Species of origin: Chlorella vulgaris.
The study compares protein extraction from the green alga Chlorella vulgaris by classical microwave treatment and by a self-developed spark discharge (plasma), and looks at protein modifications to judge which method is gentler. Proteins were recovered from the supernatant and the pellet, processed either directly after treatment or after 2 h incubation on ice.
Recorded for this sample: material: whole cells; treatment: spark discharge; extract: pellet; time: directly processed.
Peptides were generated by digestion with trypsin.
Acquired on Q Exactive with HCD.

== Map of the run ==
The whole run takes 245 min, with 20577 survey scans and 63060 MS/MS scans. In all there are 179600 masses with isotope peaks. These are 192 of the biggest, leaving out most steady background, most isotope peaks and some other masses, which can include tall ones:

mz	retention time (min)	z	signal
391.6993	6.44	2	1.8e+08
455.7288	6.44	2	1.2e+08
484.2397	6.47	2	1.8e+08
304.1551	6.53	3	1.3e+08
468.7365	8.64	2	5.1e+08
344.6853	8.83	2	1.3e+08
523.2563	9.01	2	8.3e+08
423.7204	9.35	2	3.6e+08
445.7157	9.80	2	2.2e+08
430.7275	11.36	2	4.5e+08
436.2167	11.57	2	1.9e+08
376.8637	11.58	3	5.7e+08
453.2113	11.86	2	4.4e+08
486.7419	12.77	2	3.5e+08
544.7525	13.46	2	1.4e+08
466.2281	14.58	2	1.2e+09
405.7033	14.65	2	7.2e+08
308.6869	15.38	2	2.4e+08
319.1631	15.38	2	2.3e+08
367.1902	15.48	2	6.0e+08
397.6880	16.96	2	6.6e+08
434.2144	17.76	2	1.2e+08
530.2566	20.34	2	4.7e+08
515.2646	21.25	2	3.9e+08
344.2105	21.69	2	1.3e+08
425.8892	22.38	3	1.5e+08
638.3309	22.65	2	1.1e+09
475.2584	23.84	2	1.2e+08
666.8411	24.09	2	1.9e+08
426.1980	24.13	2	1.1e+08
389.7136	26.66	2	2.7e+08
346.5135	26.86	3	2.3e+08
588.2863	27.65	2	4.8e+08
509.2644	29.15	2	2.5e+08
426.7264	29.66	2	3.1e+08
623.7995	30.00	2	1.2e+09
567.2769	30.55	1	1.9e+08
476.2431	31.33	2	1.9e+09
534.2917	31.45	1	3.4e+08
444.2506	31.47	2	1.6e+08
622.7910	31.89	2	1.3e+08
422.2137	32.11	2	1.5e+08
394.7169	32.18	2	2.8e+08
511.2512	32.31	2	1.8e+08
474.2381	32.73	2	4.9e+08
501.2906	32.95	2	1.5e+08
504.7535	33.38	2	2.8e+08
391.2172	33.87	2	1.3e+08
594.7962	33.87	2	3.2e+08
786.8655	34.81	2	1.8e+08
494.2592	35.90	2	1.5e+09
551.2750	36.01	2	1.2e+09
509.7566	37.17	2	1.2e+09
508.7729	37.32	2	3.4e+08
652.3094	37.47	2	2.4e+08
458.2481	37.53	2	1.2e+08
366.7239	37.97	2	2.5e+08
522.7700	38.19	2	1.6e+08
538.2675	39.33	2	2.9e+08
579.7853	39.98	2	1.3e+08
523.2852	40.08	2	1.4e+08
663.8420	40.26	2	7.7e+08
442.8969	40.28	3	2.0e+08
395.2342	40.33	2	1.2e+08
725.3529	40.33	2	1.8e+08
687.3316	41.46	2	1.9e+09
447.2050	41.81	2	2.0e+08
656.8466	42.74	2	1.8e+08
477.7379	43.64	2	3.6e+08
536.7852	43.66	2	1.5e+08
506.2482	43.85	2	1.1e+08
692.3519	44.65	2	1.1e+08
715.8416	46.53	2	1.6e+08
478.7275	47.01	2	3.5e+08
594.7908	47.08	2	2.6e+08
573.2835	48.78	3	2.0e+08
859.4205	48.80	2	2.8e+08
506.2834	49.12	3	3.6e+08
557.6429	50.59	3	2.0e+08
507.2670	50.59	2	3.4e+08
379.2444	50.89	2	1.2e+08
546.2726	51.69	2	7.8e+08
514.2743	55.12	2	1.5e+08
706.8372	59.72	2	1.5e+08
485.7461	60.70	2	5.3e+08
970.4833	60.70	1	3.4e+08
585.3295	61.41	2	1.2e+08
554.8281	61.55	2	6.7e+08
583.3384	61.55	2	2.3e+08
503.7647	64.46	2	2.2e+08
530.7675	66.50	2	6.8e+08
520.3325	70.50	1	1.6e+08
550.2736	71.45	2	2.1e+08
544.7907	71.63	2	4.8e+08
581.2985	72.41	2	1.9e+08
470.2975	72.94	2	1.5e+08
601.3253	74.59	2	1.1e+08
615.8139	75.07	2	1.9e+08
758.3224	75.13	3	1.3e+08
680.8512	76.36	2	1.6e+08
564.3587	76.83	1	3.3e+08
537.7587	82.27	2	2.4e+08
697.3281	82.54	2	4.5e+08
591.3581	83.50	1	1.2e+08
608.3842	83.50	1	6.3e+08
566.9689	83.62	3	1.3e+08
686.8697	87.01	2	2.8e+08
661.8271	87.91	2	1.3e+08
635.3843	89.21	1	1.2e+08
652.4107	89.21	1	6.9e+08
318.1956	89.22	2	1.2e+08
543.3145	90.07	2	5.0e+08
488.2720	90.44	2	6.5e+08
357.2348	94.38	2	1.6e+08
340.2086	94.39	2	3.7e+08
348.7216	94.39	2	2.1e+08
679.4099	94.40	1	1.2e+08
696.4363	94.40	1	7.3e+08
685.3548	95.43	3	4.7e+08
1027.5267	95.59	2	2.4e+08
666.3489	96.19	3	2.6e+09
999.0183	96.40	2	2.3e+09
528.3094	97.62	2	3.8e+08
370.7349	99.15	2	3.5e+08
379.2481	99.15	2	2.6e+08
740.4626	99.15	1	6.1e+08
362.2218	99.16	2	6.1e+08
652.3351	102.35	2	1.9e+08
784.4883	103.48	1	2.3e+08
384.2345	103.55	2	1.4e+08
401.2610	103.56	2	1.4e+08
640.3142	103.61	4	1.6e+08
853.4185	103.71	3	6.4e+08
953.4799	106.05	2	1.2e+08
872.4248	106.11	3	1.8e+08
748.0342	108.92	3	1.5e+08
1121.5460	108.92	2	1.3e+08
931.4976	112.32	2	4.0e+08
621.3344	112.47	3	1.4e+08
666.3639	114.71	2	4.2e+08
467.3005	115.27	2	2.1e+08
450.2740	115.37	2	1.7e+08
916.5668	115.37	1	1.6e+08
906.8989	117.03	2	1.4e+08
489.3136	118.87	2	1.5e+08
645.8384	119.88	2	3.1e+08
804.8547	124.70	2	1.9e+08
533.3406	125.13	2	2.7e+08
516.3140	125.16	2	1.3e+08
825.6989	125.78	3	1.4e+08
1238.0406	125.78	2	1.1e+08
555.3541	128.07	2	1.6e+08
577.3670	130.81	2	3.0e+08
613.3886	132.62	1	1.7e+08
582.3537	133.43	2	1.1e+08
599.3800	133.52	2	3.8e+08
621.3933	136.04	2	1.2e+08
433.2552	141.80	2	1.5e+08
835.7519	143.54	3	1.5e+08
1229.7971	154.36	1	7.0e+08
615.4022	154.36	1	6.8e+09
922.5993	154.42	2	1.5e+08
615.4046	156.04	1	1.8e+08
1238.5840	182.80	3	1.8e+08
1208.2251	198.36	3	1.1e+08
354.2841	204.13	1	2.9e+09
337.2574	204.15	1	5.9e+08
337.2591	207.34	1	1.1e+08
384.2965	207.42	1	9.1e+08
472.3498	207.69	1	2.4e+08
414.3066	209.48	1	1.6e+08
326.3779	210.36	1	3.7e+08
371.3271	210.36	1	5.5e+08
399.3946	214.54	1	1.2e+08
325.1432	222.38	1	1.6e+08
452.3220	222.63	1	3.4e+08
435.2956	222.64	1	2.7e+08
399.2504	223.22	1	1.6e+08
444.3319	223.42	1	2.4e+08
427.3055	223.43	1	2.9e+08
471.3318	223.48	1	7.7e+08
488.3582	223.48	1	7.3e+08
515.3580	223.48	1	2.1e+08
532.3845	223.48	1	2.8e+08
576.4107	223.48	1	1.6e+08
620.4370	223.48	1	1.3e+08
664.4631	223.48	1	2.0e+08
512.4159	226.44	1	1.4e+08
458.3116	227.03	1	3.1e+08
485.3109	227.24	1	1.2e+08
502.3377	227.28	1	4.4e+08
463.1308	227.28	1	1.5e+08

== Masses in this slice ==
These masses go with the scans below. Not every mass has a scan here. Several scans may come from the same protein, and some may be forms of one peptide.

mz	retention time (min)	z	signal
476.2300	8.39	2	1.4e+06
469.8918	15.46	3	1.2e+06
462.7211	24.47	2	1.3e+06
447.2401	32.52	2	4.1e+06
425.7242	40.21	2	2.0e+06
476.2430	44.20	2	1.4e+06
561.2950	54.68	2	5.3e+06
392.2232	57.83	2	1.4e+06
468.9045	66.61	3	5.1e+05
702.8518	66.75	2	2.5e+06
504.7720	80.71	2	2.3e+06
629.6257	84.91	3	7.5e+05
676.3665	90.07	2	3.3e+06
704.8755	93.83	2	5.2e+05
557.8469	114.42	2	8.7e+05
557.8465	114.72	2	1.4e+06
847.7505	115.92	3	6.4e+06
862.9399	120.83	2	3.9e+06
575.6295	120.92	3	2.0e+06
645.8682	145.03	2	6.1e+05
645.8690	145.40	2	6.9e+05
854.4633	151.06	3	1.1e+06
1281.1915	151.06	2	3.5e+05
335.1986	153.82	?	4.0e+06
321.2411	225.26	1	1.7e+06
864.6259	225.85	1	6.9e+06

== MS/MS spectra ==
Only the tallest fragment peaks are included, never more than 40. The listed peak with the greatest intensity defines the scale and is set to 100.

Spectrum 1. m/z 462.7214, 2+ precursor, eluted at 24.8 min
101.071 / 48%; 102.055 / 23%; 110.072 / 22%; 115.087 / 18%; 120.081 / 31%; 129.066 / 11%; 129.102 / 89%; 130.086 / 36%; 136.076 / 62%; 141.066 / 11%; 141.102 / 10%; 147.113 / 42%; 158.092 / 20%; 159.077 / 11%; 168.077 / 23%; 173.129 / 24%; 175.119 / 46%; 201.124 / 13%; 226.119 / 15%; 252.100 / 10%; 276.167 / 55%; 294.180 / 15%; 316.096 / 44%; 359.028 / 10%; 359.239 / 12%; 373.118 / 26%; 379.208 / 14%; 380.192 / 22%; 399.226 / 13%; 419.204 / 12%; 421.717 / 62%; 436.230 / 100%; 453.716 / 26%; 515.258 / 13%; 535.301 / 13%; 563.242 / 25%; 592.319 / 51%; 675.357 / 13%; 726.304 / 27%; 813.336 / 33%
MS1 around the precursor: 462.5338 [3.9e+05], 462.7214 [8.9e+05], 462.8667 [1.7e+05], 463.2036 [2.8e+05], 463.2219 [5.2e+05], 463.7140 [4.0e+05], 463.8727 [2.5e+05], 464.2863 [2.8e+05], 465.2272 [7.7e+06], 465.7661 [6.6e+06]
Ranked matches:
1) QGM(+15.99)GVGGFR (prob. 0.99)
Matched peaks: 101.07 = a1 | 120.08 = imm F | 158.09 = a2 | 168.08 = b2-H2O | 175.12 = y1 | 316.10 = b3-NH3 | 373.12 = b4-NH3 | 379.21 = y3 | 419.20 = y4-NH3 | 436.23 = y4 | 453.72 = precursor-H2O^2 | 535.30 = y5 | 592.32 = y6 | 675.36 = y7-CH4SO

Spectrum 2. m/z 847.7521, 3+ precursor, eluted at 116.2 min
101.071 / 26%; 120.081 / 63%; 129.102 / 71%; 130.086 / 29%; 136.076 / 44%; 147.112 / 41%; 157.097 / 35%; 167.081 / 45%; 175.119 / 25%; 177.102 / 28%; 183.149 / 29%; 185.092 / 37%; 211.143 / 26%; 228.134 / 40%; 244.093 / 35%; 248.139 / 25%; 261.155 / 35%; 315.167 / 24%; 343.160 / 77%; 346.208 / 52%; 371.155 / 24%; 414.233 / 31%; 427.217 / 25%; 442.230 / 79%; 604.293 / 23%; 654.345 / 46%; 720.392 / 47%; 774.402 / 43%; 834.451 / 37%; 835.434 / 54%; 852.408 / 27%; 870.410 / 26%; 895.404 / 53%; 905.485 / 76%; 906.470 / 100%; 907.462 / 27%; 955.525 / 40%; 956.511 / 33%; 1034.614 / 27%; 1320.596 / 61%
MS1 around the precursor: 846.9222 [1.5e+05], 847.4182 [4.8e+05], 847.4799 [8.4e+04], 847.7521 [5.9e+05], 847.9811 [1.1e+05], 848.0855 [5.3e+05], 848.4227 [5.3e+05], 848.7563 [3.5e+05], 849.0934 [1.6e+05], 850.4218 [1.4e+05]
Ranked matches: no confident match

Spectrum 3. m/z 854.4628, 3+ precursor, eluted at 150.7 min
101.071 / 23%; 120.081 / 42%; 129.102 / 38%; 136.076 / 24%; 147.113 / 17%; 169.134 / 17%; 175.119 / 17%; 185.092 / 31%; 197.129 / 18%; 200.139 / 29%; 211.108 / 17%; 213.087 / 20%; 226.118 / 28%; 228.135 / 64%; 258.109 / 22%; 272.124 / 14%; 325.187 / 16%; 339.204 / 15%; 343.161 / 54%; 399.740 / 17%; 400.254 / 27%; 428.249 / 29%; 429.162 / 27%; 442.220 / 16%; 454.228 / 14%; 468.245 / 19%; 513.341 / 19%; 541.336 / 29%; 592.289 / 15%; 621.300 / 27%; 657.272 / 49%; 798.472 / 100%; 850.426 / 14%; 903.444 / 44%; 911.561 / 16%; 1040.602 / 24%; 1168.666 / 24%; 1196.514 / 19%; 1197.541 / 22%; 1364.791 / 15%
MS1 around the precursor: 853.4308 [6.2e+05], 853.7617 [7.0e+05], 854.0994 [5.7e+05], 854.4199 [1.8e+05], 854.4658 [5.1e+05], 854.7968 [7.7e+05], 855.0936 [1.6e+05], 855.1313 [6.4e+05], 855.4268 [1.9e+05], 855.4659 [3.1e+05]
Ranked matches:
1) GVTGLLPDSEIDPVQELPQLEALK (prob. 0.90)
Matched peaks: 101.07 = imm Q | 129.10 = a2 | 147.11 = y1 | 325.19 = int PVQ | 339.20 = int LPQ | 399.74 = y7^2 | 400.25 = a5 | 428.25 = b5 | 429.16 = int PDSE | 454.23 = int PVQE | 468.25 = int QELP | 513.34 = a6 | 541.34 = b6 | 657.27 = int PDSEID | 798.47 = y7 | 911.56 = y8 | 1040.60 = y9 | 1168.67 = y10 | 1364.79 = y12

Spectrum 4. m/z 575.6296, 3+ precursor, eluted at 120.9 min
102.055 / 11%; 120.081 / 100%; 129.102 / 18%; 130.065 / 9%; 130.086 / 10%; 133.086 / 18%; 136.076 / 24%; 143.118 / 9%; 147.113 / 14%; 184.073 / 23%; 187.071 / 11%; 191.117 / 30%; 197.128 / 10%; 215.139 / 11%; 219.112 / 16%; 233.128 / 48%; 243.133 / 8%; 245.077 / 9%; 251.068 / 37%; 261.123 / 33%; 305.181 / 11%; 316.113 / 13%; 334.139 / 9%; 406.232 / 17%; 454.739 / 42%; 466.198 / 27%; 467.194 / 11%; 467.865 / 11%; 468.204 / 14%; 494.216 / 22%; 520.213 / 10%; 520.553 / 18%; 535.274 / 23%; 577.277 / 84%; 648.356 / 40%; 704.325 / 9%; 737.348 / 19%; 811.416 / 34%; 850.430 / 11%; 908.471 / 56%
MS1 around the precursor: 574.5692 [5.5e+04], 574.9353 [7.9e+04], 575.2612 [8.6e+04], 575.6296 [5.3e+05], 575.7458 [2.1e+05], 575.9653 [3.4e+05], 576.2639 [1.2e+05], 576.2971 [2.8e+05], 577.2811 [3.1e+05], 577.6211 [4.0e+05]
Ranked matches:
1) AFADEIGIPYIETSAK (prob. 0.99)
Matched peaks: 102.06 = imm E | 120.08 = imm F | 129.10 = y1-H2O | 130.09 = y1-NH3 | 136.08 = imm Y | 147.11 = y1 | 187.07 = int AD | 191.12 = a2 | 215.14 = int EI-CO | 219.11 = b2 | 233.13 = int PY-CO | 243.13 = int EI | 245.08 = int DE | 261.12 = int PY | 305.18 = y3 | 316.11 = int ADE | 334.14 = int FAD | 406.23 = y4 | 454.74 = y8^2 | 535.27 = y5 | 648.36 = y6 | 704.33 = b7 | 811.42 = y7 | 908.47 = y8

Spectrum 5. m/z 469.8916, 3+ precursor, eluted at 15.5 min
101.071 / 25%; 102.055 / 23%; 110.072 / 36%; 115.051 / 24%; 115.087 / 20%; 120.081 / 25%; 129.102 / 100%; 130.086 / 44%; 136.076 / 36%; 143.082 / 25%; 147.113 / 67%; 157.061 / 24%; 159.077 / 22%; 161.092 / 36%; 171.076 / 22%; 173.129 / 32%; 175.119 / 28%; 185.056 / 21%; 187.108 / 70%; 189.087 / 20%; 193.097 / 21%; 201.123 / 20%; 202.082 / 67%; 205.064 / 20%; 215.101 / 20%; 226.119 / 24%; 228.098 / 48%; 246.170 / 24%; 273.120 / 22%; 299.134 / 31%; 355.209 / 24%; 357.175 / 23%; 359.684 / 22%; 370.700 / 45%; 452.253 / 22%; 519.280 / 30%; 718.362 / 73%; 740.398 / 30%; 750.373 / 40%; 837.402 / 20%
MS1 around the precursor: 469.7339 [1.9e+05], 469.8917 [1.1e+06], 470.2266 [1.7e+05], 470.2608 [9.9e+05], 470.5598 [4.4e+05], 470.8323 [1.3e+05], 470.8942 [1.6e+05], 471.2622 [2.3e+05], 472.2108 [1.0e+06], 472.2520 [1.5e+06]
Ranked matches:
1) SNAAGSTTPEHHAK (prob. 0.90)
Matched peaks: 102.06 = imm E | 110.07 = imm H | 129.10 = y1-H2O | 130.09 = y1-NH3 | 147.11 = y1 | 185.06 = b2-NH3 | 201.12 = y2-NH3 | 202.08 = b2 | 273.12 = b3 | 355.21 = y3 | 359.68 = y6^2 | 718.36 = y6

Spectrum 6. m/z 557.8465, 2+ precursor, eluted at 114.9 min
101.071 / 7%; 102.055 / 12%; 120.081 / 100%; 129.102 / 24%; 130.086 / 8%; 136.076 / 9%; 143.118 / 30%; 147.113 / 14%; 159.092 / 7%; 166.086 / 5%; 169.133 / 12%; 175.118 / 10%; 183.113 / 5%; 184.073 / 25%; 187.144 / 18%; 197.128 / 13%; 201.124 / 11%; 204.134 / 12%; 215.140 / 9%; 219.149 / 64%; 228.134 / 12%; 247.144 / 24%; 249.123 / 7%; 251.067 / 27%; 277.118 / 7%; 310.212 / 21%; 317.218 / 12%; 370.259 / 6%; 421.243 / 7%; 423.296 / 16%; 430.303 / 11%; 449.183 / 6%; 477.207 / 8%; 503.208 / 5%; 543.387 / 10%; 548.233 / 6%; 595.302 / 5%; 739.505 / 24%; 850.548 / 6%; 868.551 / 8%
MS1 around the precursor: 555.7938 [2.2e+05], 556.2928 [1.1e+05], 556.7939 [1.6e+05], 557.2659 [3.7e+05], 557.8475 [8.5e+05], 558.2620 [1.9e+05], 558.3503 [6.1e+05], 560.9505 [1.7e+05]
Ranked matches:
1) VFEPVLLLGK (prob. 0.99)
Matched peaks: 102.06 = imm E | 120.08 = imm F | 129.10 = y1-H2O | 130.09 = y1-NH3 | 147.11 = y1 | 169.13 = int PV-CO | 197.13 = int PV | 204.13 = y2 | 219.15 = a2 | 247.14 = b2 | 249.12 = int FE-CO | 277.12 = int FE | 310.21 = int PVL | 317.22 = y3 | 370.26 = y7^2 | 423.30 = int PVLL | 430.30 = y4 | 543.39 = y5 | 739.51 = y7 | 850.55 = y8-H2O | 868.55 = y8

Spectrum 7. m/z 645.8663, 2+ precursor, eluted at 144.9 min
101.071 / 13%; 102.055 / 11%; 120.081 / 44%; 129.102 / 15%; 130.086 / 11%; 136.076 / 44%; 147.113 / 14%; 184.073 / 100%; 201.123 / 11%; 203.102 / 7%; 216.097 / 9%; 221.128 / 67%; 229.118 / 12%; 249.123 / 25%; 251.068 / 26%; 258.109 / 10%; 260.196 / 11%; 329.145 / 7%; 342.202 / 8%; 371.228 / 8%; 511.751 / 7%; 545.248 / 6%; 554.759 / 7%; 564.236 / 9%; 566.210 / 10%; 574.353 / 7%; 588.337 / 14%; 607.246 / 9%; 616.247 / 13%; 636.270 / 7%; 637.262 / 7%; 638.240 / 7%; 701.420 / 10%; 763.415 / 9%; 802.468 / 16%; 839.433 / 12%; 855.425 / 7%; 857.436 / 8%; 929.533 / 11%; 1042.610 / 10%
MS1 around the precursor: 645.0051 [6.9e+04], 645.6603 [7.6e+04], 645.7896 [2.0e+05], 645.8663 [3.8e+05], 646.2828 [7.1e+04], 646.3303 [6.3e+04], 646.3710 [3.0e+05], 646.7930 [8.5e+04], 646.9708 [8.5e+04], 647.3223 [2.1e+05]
Ranked matches:
1) TFLDLIAEQIK (prob. 0.99)
Matched peaks: 101.07 = imm Q | 102.06 = imm E | 120.08 = imm F | 129.10 = y1-H2O | 130.09 = y1-NH3 | 147.11 = y1 | 221.13 = a2 | 249.12 = b2 | 260.20 = y2 | 329.15 = int AEQ | 342.20 = y6-H2O^2 | 371.23 = y3-NH3 | 588.34 = y5 | 701.42 = y6 | 929.53 = y8 | 1042.61 = y9

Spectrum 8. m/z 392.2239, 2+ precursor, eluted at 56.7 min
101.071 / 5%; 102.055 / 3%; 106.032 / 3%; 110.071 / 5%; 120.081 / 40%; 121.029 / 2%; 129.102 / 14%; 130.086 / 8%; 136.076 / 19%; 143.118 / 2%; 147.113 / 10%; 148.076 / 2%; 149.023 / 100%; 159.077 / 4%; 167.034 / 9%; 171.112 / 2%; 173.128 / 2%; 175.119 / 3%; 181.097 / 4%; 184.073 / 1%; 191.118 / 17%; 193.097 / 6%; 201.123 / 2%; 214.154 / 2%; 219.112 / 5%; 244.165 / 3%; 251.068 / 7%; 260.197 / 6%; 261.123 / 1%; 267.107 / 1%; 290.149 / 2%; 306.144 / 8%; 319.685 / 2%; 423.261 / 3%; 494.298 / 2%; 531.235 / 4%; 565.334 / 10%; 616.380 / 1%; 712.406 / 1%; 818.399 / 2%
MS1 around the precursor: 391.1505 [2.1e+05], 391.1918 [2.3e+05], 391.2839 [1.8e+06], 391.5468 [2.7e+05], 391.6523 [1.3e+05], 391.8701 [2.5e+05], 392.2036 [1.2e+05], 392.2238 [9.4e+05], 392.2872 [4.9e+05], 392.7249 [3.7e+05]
Ranked matches:
1) AFAAYLK (prob. 0.99)
Matched peaks: 120.08 = imm F | 129.10 = y1-H2O | 130.09 = y1-NH3 | 136.08 = imm Y | 147.11 = y1 | 191.12 = a2 | 219.11 = b2 | 260.20 = y2 | 290.15 = b3 | 306.14 = int AAY | 423.26 = y3 | 494.30 = y4 | 565.33 = y5 | 712.41 = y6

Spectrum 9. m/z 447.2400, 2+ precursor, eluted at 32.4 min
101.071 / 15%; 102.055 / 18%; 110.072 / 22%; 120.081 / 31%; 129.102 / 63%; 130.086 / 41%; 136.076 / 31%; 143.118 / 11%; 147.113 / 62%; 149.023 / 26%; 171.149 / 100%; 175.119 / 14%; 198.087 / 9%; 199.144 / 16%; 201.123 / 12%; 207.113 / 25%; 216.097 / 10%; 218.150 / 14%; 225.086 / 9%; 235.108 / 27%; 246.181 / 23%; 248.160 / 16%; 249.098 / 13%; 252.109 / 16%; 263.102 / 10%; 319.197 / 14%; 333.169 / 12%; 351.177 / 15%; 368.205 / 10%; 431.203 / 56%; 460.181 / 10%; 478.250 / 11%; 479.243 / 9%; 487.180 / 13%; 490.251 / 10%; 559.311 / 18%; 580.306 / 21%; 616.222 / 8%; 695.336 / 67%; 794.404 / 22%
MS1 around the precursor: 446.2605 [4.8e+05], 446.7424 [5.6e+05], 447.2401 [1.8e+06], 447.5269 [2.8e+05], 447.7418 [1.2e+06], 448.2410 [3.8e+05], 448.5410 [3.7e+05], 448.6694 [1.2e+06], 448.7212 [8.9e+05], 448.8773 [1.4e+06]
Ranked matches:
1) VVDFNTAK (prob. 0.99)
Matched peaks: 120.08 = imm F | 129.10 = y1-H2O | 130.09 = y1-NH3 | 147.11 = y1 | 171.15 = a2 | 198.09 = int NT-H2O | 199.14 = b2 | 201.12 = y2-NH3 | 216.10 = int NT | 218.15 = y2 | 235.11 = int DF-CO | 263.10 = int DF | 319.20 = y3 | 580.31 = y5 | 695.34 = y6 | 794.40 = y7

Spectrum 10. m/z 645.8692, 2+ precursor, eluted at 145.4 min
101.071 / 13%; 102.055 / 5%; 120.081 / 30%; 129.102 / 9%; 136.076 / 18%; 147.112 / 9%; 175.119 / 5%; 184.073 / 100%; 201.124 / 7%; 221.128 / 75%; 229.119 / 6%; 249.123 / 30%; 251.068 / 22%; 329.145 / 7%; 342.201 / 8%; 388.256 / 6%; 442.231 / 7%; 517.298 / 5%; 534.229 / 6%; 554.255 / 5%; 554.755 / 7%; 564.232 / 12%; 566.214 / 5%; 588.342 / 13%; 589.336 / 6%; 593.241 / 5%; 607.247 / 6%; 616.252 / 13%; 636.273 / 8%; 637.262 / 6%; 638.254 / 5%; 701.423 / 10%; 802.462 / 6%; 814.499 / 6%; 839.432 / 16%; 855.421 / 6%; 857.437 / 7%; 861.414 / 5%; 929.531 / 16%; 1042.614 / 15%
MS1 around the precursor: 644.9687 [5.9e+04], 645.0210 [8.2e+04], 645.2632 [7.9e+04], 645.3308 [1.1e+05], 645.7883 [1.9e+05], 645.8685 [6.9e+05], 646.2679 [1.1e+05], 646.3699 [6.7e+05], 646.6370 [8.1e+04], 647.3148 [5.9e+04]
Same precursor as scan 7. The peaks in common include that scan's b2, y1, y6, y8 and y9.
Ranked matches:
1) TFLDLIAEQIK (prob. 0.99)
Matched peaks: 101.07 = imm Q | 102.06 = imm E | 120.08 = imm F | 129.10 = y1-H2O | 147.11 = y1 | 201.12 = int LD-CO | 221.13 = a2 | 229.12 = int LD | 249.12 = b2 | 329.15 = int AEQ | 342.20 = int LDL | 388.26 = y3 | 442.23 = int IAEQ | 517.30 = y4 | 701.42 = y6 | 814.50 = y7 | 929.53 = y8 | 1042.61 = y9

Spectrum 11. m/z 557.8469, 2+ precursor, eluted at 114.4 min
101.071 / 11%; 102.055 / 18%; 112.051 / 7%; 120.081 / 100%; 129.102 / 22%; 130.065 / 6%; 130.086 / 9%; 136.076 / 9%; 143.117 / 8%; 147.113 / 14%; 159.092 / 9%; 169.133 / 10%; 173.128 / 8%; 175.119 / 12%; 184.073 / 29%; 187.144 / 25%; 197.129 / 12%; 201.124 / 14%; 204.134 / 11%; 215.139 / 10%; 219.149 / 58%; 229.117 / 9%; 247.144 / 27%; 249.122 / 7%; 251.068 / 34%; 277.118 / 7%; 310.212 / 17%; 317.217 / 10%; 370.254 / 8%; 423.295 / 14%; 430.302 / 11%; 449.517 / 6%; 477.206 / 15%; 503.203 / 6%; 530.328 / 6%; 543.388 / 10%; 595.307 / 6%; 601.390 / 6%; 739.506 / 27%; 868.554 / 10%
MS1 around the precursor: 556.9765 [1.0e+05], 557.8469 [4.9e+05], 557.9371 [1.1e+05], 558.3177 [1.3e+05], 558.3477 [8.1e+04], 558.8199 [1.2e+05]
The same precursor as scan 6. Recurring here: scan 6's y1, y2, y3, y4, y5, y7, y7^2 and y8.
Ranked matches:
1) VFEPVLLLGK (prob. 0.99)
Matched peaks: 102.06 = imm E | 120.08 = imm F | 129.10 = y1-H2O | 130.09 = y1-NH3 | 147.11 = y1 | 169.13 = int PV-CO | 197.13 = int PV | 204.13 = y2 | 219.15 = a2 | 247.14 = b2 | 249.12 = int FE-CO | 277.12 = int FE | 310.21 = int PVL | 317.22 = y3 | 370.25 = y7^2 | 423.30 = int PVLL | 430.30 = y4 | 543.39 = y5 | 739.51 = y7 | 868.55 = y8

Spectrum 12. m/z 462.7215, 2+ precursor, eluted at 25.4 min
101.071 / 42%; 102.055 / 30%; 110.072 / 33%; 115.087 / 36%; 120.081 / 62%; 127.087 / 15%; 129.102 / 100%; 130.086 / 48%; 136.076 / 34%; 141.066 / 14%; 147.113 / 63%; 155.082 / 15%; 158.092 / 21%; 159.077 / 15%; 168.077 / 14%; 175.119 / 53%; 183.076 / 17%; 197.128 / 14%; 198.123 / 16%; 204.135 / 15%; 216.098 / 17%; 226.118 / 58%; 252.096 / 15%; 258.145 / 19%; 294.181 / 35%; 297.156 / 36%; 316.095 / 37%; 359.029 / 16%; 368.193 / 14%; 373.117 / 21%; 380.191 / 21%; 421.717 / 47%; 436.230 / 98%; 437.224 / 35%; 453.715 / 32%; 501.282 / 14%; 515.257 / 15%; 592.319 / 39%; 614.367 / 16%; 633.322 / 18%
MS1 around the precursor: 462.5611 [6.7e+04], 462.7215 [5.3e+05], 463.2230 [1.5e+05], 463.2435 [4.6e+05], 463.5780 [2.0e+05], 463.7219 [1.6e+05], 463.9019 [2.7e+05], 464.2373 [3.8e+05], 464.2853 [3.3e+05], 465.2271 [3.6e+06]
The same precursor as scan 1. The peaks in common include that scan's y1, y4 and y6.
Ranked matches:
1) QGM(+15.99)GVGGFR (prob. 0.90)
Matched peaks: 101.07 = a1 | 120.08 = imm F | 158.09 = a2 | 168.08 = b2-H2O | 175.12 = y1 | 316.10 = b3-NH3 | 373.12 = b4-NH3 | 436.23 = y4 | 453.72 = precursor-H2O^2 | 592.32 = y6

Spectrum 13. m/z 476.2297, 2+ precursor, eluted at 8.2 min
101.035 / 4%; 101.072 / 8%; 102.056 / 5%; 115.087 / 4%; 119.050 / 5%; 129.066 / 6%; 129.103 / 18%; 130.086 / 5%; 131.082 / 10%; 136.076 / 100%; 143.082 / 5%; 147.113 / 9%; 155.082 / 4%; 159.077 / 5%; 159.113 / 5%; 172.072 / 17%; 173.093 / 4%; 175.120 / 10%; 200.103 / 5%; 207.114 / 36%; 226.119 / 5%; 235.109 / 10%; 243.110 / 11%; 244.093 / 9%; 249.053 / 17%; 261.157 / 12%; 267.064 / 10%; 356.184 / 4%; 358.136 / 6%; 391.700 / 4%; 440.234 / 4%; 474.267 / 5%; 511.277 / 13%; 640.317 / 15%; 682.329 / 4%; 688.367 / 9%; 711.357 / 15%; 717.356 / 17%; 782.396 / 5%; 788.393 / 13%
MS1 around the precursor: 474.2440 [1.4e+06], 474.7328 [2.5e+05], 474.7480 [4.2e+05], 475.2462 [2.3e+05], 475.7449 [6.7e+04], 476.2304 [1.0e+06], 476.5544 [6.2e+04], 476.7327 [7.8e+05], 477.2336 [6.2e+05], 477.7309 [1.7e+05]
Ranked matches:
1) YANENVNK (prob. 0.99)
Matched peaks: 102.06 = imm E | 129.10 = y1-H2O | 130.09 = y1-NH3 | 136.08 = imm Y | 147.11 = y1 | 207.11 = a2 | 235.11 = b2 | 244.09 = int NE | 261.16 = y2 | 358.14 = int NEN | 474.27 = y4 | 717.36 = y6 | 788.39 = y7

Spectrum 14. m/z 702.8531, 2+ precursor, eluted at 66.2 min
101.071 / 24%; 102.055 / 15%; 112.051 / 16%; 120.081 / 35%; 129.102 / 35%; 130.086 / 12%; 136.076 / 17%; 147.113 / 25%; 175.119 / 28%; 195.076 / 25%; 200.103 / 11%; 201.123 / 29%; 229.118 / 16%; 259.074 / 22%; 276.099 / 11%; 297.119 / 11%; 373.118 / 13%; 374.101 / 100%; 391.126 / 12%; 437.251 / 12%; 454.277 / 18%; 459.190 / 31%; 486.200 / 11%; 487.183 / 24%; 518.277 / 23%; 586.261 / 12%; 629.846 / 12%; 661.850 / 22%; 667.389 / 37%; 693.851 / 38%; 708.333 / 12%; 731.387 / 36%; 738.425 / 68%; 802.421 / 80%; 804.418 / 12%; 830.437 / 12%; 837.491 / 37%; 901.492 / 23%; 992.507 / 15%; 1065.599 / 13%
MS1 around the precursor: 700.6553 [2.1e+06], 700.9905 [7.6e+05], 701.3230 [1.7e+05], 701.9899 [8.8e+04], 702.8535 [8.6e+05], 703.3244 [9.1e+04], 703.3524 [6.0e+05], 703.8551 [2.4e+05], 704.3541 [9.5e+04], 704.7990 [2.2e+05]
Ranked matches:
1) QM(+15.99)DLVAGGVPM(+15.99)VR (prob. 0.99)
Matched peaks: 101.07 = a1 | 175.12 = y1 | 201.12 = int DL-CO | 229.12 = int DL | 259.07 = b2-NH3 | 276.10 = b2 | 373.12 = b3-H2O | 374.10 = b3-NH3 | 391.13 = b3 | 454.28 = y4-CH4SO | 486.20 = b4-H2O | 487.18 = b4-NH3 | 518.28 = y4 | 586.26 = b5-NH3 | 667.39 = y7-CH4SO | 693.85 = precursor-H2O^2 | 731.39 = y7 | 738.43 = y8-CH4SO | 802.42 = y8 | 837.49 = y9-CH4SO | 901.49 = y9 | 1065.60 = y11-CH4SO

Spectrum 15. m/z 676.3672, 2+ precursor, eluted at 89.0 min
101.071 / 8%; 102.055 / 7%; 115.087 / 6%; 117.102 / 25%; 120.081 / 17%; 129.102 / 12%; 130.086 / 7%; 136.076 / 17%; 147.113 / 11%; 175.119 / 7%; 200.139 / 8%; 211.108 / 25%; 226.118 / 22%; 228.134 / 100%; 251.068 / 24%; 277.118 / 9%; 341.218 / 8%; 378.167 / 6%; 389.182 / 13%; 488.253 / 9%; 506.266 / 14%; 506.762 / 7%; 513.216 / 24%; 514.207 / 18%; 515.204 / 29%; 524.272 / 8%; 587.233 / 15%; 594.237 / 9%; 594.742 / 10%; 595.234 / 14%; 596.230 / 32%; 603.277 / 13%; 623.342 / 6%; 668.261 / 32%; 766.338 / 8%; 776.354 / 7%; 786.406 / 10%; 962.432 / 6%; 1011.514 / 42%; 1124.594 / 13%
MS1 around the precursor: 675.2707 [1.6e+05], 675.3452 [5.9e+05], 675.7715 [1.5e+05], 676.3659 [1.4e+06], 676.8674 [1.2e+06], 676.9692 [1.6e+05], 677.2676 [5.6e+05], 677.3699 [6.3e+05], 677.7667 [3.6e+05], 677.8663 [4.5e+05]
Ranked matches:
1) VQLPQYVDYVK (prob. 0.99)
Matched peaks: 101.07 = imm Q | 129.10 = y1-H2O | 130.09 = y1-NH3 | 136.08 = imm Y | 147.11 = y1 | 200.14 = a2 | 211.11 = b2-NH3 | 226.12 = int PQ | 228.13 = b2 | 341.22 = b3 | 378.17 = int YVD | 389.18 = int PQY | 488.25 = int PQYV | 524.27 = y4 | 603.28 = int PQYVD | 623.34 = y5 | 766.34 = int PQYVDY | 786.41 = y6 | 1011.51 = y8 | 1124.59 = y9

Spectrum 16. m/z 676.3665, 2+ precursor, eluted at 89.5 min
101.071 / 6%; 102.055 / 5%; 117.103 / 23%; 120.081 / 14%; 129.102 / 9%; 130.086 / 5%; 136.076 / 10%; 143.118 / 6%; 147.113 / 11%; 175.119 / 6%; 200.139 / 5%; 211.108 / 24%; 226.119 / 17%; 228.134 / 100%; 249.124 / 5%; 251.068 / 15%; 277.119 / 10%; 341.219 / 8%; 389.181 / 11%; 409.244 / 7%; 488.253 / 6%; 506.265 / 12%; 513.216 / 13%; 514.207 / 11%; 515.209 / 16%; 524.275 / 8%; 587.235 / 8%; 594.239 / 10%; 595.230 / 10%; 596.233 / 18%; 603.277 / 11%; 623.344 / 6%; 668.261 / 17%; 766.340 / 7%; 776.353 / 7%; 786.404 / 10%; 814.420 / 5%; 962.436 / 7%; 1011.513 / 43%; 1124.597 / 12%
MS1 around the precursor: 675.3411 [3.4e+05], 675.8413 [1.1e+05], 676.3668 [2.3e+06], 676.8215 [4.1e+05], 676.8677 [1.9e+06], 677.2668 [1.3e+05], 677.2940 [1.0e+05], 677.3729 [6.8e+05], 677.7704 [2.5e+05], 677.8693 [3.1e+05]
Same precursor as scan 15. Shared peaks include scan 15's b2, b3, y1, y4, y5, y6, y8 and y9.
Ranked matches:
1) VQLPQYVDYVK (prob. 0.99)
Matched peaks: 101.07 = imm Q | 129.10 = y1-H2O | 130.09 = y1-NH3 | 136.08 = imm Y | 147.11 = y1 | 200.14 = a2 | 211.11 = b2-NH3 | 226.12 = int PQ | 228.13 = b2 | 341.22 = b3 | 389.18 = int PQY | 409.24 = y3 | 488.25 = int PQYV | 506.27 = y8^2 | 524.28 = y4 | 603.28 = int PQYVD | 623.34 = y5 | 766.34 = int PQYVDY | 786.40 = y6 | 1011.51 = y8 | 1124.60 = y9

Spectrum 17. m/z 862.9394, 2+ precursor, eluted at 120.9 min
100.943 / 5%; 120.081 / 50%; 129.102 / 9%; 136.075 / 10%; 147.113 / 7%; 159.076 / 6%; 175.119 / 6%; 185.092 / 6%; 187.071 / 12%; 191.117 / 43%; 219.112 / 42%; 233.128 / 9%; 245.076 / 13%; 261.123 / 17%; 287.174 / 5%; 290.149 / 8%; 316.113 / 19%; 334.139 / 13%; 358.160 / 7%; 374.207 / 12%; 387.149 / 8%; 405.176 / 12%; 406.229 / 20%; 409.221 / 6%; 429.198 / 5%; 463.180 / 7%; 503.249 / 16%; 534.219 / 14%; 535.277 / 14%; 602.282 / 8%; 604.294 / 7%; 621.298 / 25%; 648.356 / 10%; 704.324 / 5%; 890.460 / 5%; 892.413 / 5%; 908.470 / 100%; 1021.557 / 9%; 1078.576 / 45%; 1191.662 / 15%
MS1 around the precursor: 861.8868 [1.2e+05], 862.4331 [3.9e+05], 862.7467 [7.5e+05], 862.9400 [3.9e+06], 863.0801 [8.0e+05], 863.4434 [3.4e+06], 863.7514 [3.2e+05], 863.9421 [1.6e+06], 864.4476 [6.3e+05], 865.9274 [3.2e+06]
Same neutral mass as scan 4, in a different charge state and at about the same time. The peaks in common include scan 4's b2, b7, y1, y4, y6 and y8.
Ranked matches:
1) AFADEIGIPYIETSAK (prob. 0.99)
Matched peaks: 120.08 = imm F | 129.10 = y1-H2O | 136.08 = imm Y | 147.11 = y1 | 159.08 = int SA | 187.07 = int AD | 191.12 = a2 | 219.11 = b2 | 233.13 = int PY-CO | 245.08 = int DE | 261.12 = int PY | 287.17 = y3-H2O | 290.15 = b3 | 316.11 = int ADE | 334.14 = int FAD | 358.16 = int DEI | 374.21 = int IPY | 405.18 = b4 | 406.23 = y4 | 429.20 = int ADEI | 463.18 = int FADE | 503.25 = int PYIE | 534.22 = b5 | 604.29 = int PYIET | 648.36 = y6 | 704.32 = b7 | 890.46 = y8-H2O | 908.47 = y8 | 1021.56 = y9 | 1078.58 = y10 | 1191.66 = y11

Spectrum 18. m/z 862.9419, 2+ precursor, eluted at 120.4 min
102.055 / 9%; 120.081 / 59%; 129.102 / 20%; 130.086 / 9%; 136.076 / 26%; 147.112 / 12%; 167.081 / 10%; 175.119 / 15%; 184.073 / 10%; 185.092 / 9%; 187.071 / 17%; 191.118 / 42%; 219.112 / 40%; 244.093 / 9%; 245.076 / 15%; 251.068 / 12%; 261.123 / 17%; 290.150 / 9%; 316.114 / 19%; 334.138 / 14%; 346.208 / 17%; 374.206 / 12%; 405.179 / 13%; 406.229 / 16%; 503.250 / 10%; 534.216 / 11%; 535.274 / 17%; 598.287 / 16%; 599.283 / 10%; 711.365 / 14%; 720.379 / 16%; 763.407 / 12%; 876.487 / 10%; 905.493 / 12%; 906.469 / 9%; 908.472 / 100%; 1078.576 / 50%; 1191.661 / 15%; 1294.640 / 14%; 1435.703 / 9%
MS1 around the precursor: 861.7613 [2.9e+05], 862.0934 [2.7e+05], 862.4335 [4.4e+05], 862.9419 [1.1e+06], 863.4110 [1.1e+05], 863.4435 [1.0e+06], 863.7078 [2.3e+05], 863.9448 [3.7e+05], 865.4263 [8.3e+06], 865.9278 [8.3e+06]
Same neutral mass as scan 4, in a different charge state. Recurring here: that scan's b2, y1, y4, y5 and y8.
Ranked matches:
1) AFADEIGIPYIETSAK (prob. 0.99)
Matched peaks: 102.06 = imm E | 120.08 = imm F | 129.10 = y1-H2O | 130.09 = y1-NH3 | 136.08 = imm Y | 147.11 = y1 | 187.07 = int AD | 191.12 = a2 | 219.11 = b2 | 245.08 = int DE | 261.12 = int PY | 290.15 = b3 | 316.11 = int ADE | 334.14 = int FAD | 374.21 = int IPY | 405.18 = b4 | 406.23 = y4 | 503.25 = int PYIE | 534.22 = b5 | 535.27 = y5 | 908.47 = y8 | 1078.58 = y10 | 1191.66 = y11

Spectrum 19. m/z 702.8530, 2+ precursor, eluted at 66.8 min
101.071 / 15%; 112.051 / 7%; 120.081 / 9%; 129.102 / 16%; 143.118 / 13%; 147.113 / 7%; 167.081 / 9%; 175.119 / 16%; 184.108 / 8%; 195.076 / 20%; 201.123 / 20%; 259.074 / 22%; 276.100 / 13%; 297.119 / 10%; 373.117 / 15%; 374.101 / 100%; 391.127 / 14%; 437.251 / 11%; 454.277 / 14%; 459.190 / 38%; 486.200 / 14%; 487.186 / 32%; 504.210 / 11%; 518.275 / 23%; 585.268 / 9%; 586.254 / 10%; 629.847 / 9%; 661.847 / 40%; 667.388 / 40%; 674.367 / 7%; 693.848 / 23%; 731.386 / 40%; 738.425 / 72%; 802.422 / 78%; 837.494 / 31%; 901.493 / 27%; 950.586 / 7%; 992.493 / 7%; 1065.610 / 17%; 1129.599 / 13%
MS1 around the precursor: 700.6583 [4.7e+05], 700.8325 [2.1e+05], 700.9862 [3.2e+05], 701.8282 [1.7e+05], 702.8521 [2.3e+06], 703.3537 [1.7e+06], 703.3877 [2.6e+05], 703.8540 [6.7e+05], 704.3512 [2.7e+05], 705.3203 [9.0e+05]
The same precursor as scan 14. Recurring here: that scan's b2, b3, y1, y4, y7, y8 and y9.
Ranked matches:
1) QM(+15.99)DLVAGGVPM(+15.99)VR (prob. 0.99)
Matched peaks: 101.07 = a1 | 175.12 = y1 | 259.07 = b2-NH3 | 276.10 = b2 | 373.12 = b3-H2O | 374.10 = b3-NH3 | 391.13 = b3 | 454.28 = y4-CH4SO | 486.20 = b4-H2O | 487.19 = b4-NH3 | 504.21 = b4 | 518.28 = y4 | 585.27 = b5-H2O | 586.25 = b5-NH3 | 667.39 = y7-CH4SO | 674.37 = y6 | 693.85 = precursor-H2O^2 | 731.39 = y7 | 738.43 = y8-CH4SO | 802.42 = y8 | 837.49 = y9-CH4SO | 901.49 = y9 | 1065.61 = y11-CH4SO | 1129.60 = y11

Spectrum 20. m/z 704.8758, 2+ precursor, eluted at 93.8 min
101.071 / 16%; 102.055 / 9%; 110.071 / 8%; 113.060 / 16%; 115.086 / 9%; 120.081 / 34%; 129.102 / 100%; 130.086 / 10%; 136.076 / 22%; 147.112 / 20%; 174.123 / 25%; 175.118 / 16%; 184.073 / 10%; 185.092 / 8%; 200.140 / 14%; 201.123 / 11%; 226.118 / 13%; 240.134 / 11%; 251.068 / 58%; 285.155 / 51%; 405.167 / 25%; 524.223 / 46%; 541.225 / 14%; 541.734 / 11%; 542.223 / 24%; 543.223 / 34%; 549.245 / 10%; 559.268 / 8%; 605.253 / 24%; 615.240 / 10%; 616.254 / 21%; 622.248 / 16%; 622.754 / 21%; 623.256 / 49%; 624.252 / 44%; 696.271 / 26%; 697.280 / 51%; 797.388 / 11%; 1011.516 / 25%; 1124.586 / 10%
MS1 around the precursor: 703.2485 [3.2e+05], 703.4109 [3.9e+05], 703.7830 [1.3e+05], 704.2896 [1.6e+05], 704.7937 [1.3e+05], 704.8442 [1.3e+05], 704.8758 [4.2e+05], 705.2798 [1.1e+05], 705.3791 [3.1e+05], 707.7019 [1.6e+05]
Ranked matches:
1) (+57.02)-VQLPQYVDYVK (prob. 0.40)
Matched peaks: 101.07 = imm Q | 129.10 = a1 | 130.09 = y1-NH3 | 136.08 = imm Y | 147.11 = y1 | 285.16 = b2 | 541.23 = int YVDY | 1011.52 = y8 | 1124.59 = y9

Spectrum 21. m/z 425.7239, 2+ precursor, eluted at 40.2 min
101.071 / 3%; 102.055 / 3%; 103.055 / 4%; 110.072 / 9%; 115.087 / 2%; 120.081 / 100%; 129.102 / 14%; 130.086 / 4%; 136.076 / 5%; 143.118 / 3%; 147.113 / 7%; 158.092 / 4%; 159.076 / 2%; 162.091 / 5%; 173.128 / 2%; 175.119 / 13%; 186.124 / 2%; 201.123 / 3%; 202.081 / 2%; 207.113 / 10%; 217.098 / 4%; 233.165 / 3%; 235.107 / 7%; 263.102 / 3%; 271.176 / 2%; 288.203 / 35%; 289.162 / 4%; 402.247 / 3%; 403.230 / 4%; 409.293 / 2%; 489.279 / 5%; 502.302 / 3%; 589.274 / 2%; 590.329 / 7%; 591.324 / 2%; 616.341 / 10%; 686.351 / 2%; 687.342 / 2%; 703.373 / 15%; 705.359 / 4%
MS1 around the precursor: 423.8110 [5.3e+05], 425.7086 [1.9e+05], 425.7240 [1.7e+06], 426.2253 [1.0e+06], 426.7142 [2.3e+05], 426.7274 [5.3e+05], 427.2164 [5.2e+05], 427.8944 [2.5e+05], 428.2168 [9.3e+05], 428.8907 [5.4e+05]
Ranked matches:
1) FSNVDIR (prob. 0.99)
Matched peaks: 120.08 = imm F | 158.09 = y1-NH3 | 175.12 = y1 | 202.08 = int SN | 207.11 = a2 | 217.10 = b2-H2O | 235.11 = b2 | 271.18 = y2-NH3 | 288.20 = y2 | 403.23 = y3 | 502.30 = y4 | 616.34 = y5 | 686.35 = y6-NH3 | 703.37 = y6

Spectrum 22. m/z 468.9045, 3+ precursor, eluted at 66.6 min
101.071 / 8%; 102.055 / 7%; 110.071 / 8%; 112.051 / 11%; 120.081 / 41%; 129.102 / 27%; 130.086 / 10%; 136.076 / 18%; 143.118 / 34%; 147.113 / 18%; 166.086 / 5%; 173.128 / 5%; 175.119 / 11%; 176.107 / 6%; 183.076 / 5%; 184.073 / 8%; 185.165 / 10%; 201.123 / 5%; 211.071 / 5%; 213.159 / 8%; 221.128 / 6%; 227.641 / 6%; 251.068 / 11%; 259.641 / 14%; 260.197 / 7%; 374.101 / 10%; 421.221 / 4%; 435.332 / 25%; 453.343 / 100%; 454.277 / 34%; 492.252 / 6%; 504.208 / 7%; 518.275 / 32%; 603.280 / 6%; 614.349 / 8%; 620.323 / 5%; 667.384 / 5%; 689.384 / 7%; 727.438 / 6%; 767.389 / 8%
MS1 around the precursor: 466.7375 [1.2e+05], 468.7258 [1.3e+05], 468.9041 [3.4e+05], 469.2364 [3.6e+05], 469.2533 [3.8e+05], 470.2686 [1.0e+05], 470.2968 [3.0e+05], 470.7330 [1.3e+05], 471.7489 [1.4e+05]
Same neutral mass as scan 19, in a different charge state and at about the same time. Shared peaks include that scan's b4, y1 and y4.
Ranked matches:
1) QM(+15.99)DLVAGGVPM(+15.99)VR (prob. 0.90)
Matched peaks: 101.07 = a1 | 175.12 = y1 | 227.64 = y4-CH4SO^2 | 259.64 = y4^2 | 374.10 = b3-NH3 | 421.22 = y3 | 454.28 = y4-CH4SO | 504.21 = b4 | 518.28 = y4 | 603.28 = b5 | 667.38 = y7-CH4SO

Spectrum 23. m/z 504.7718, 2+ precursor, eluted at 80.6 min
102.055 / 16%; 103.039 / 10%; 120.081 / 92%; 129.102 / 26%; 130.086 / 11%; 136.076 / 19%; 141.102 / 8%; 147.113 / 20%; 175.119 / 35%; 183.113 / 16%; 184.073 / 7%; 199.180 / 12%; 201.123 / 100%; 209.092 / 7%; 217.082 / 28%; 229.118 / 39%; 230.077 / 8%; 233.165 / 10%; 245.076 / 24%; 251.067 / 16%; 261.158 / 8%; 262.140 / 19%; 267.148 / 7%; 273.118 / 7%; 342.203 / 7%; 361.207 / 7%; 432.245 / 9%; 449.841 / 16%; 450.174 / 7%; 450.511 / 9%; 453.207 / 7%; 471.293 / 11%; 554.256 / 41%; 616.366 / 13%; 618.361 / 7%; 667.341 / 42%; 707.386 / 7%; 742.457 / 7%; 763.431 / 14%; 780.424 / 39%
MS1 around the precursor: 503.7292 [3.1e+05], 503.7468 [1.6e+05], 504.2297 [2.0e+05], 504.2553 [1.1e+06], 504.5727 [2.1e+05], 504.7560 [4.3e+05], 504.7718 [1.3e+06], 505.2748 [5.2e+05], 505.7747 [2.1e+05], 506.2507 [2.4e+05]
Ranked matches:
1) DILLTYDR (prob. 0.99)
Matched peaks: 136.08 = imm Y | 175.12 = y1 | 201.12 = a2 | 229.12 = b2 | 273.12 = y2-NH3 | 342.20 = b3 | 453.21 = y3 | 554.26 = y4 | 667.34 = y5 | 780.42 = y6

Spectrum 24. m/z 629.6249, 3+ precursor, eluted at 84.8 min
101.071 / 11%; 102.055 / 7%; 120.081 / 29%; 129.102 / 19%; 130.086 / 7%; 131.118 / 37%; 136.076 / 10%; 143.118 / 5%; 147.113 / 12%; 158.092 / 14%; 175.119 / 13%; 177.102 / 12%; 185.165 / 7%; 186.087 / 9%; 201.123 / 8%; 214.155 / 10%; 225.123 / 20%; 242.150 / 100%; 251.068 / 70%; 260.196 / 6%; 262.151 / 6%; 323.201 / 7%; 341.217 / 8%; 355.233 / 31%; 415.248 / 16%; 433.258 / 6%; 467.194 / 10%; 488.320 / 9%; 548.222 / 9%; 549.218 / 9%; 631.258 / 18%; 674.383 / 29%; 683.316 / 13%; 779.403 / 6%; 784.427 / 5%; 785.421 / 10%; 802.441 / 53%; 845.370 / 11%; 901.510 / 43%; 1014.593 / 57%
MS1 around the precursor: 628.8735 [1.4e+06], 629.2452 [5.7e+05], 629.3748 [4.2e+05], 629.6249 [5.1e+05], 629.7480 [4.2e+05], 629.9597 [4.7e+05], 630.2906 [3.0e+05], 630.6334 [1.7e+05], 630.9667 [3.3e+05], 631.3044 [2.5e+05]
Ranked matches:
1) NASNVEQAFM(+15.99)TM(+15.99)AAEIK (prob. 0.75)
Matched peaks: 101.07 = imm Q | 102.06 = imm E | 120.08 = imm F | 129.10 = y1-H2O | 130.09 = y1-NH3 | 147.11 = y1 | 158.09 = a2 | 186.09 = b2 | 260.20 = y2 | 779.40 = y7
Looks chimeric with: LQLVQGELLSR (2+), giving 175.12 = y1 | 242.15 = b2 | 262.15 = y2 | 355.23 = b3 | 488.32 = y4 | 674.38 = y6 | 802.44 = y7 | 901.51 = y8 | 1014.59 = y9

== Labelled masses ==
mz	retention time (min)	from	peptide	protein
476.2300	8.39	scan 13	YANENVNK	Uncharacterized protein (A0A9D4Z045)
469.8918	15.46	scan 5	SNAAGSTTPEHHAK	40S ribosomal protein S19 (A0A9D4TZS8)
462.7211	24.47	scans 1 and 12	QGM(+15.99)GVGGFR	40S ribosomal protein S19 (A0A9D4TZS8)
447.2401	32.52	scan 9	VVDFNTAK	Uncharacterized protein (A0A9D4Z045)
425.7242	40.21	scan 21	FSNVDIR	Small ribosomal subunit protein uS9c (A0A9D4Z279)
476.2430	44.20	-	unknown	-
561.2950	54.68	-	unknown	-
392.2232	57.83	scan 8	AFAAYLK	40S ribosomal protein S19 (A0A9D4TZS8)
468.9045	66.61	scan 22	QM(+15.99)DLVAGGVPM(+15.99)VR	40S ribosomal protein S19 (A0A9D4TZS8)
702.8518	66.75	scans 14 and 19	QM(+15.99)DLVAGGVPM(+15.99)VR	40S ribosomal protein S19 (A0A9D4TZS8)
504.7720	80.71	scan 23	DILLTYDR	Small ribosomal subunit protein uS9c (A0A9D4Z279)
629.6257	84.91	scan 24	NASNVEQAFM(+15.99)TM(+15.99)AAEIK (uncertain)	Uncharacterized protein (A0A9D4Z045), if the peptide is right
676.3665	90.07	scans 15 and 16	VQLPQYVDYVK	40S ribosomal protein S19 (A0A9D4TZS8)
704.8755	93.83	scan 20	(+57.02)-VQLPQYVDYVK (only a guess)	40S ribosomal protein S19 (A0A9D4TZS8), if the peptide is right
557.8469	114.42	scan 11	VFEPVLLLGK	Small ribosomal subunit protein uS9c (A0A9D4Z279)
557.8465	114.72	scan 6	VFEPVLLLGK	Small ribosomal subunit protein uS9c (A0A9D4Z279)
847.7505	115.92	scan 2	unknown	-
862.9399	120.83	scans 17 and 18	AFADEIGIPYIETSAK	Uncharacterized protein (A0A9D4Z045)
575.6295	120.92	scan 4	AFADEIGIPYIETSAK	Uncharacterized protein (A0A9D4Z045)
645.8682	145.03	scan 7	TFLDLIAEQIK	UTP--glucose-1-phosphate uridylyltransferase (A0A9D4YTV1)
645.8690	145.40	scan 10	TFLDLIAEQIK	UTP--glucose-1-phosphate uridylyltransferase (A0A9D4YTV1)
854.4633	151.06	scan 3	GVTGLLPDSEIDPVQELPQLEALK	UTP--glucose-1-phosphate uridylyltransferase (A0A9D4YTV1)
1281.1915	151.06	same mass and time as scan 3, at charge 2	GVTGLLPDSEIDPVQELPQLEALK	UTP--glucose-1-phosphate uridylyltransferase (A0A9D4YTV1)
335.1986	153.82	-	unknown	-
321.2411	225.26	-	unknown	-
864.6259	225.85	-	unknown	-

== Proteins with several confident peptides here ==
- Scans 1, 5, 8, 12, 14, 15, 16, 19 and 22: 5 peptides of 40S ribosomal protein S19 (D9Q98_001270, A0A9D4TZS8). These scans cover residues 20-26, 31-41, 71-79, 86-99 and 137-149 of its 154 residues. Scan 20 may belong here too.
- Scans 3, 7 and 10: 2 peptides of UTP--glucose-1-phosphate uridylyltransferase (D9Q98_008570, A0A9D4YTV1). These scans cover residues 45-68 and 113-123 of its 479 residues.
- Scans 4, 9, 13, 17 and 18: 3 peptides of Uncharacterized protein (D9Q98_001868, A0A9D4Z045). These scans cover residues 111-118 and 132-155 of its 204 residues. Scan 24 may belong here too.
- Scans 6, 11, 21 and 23: 3 peptides of Small ribosomal subunit protein uS9c (D9Q98_000741, A0A9D4Z279). These scans cover residues 46-55, 58-64 and 105-112 of its 141 residues.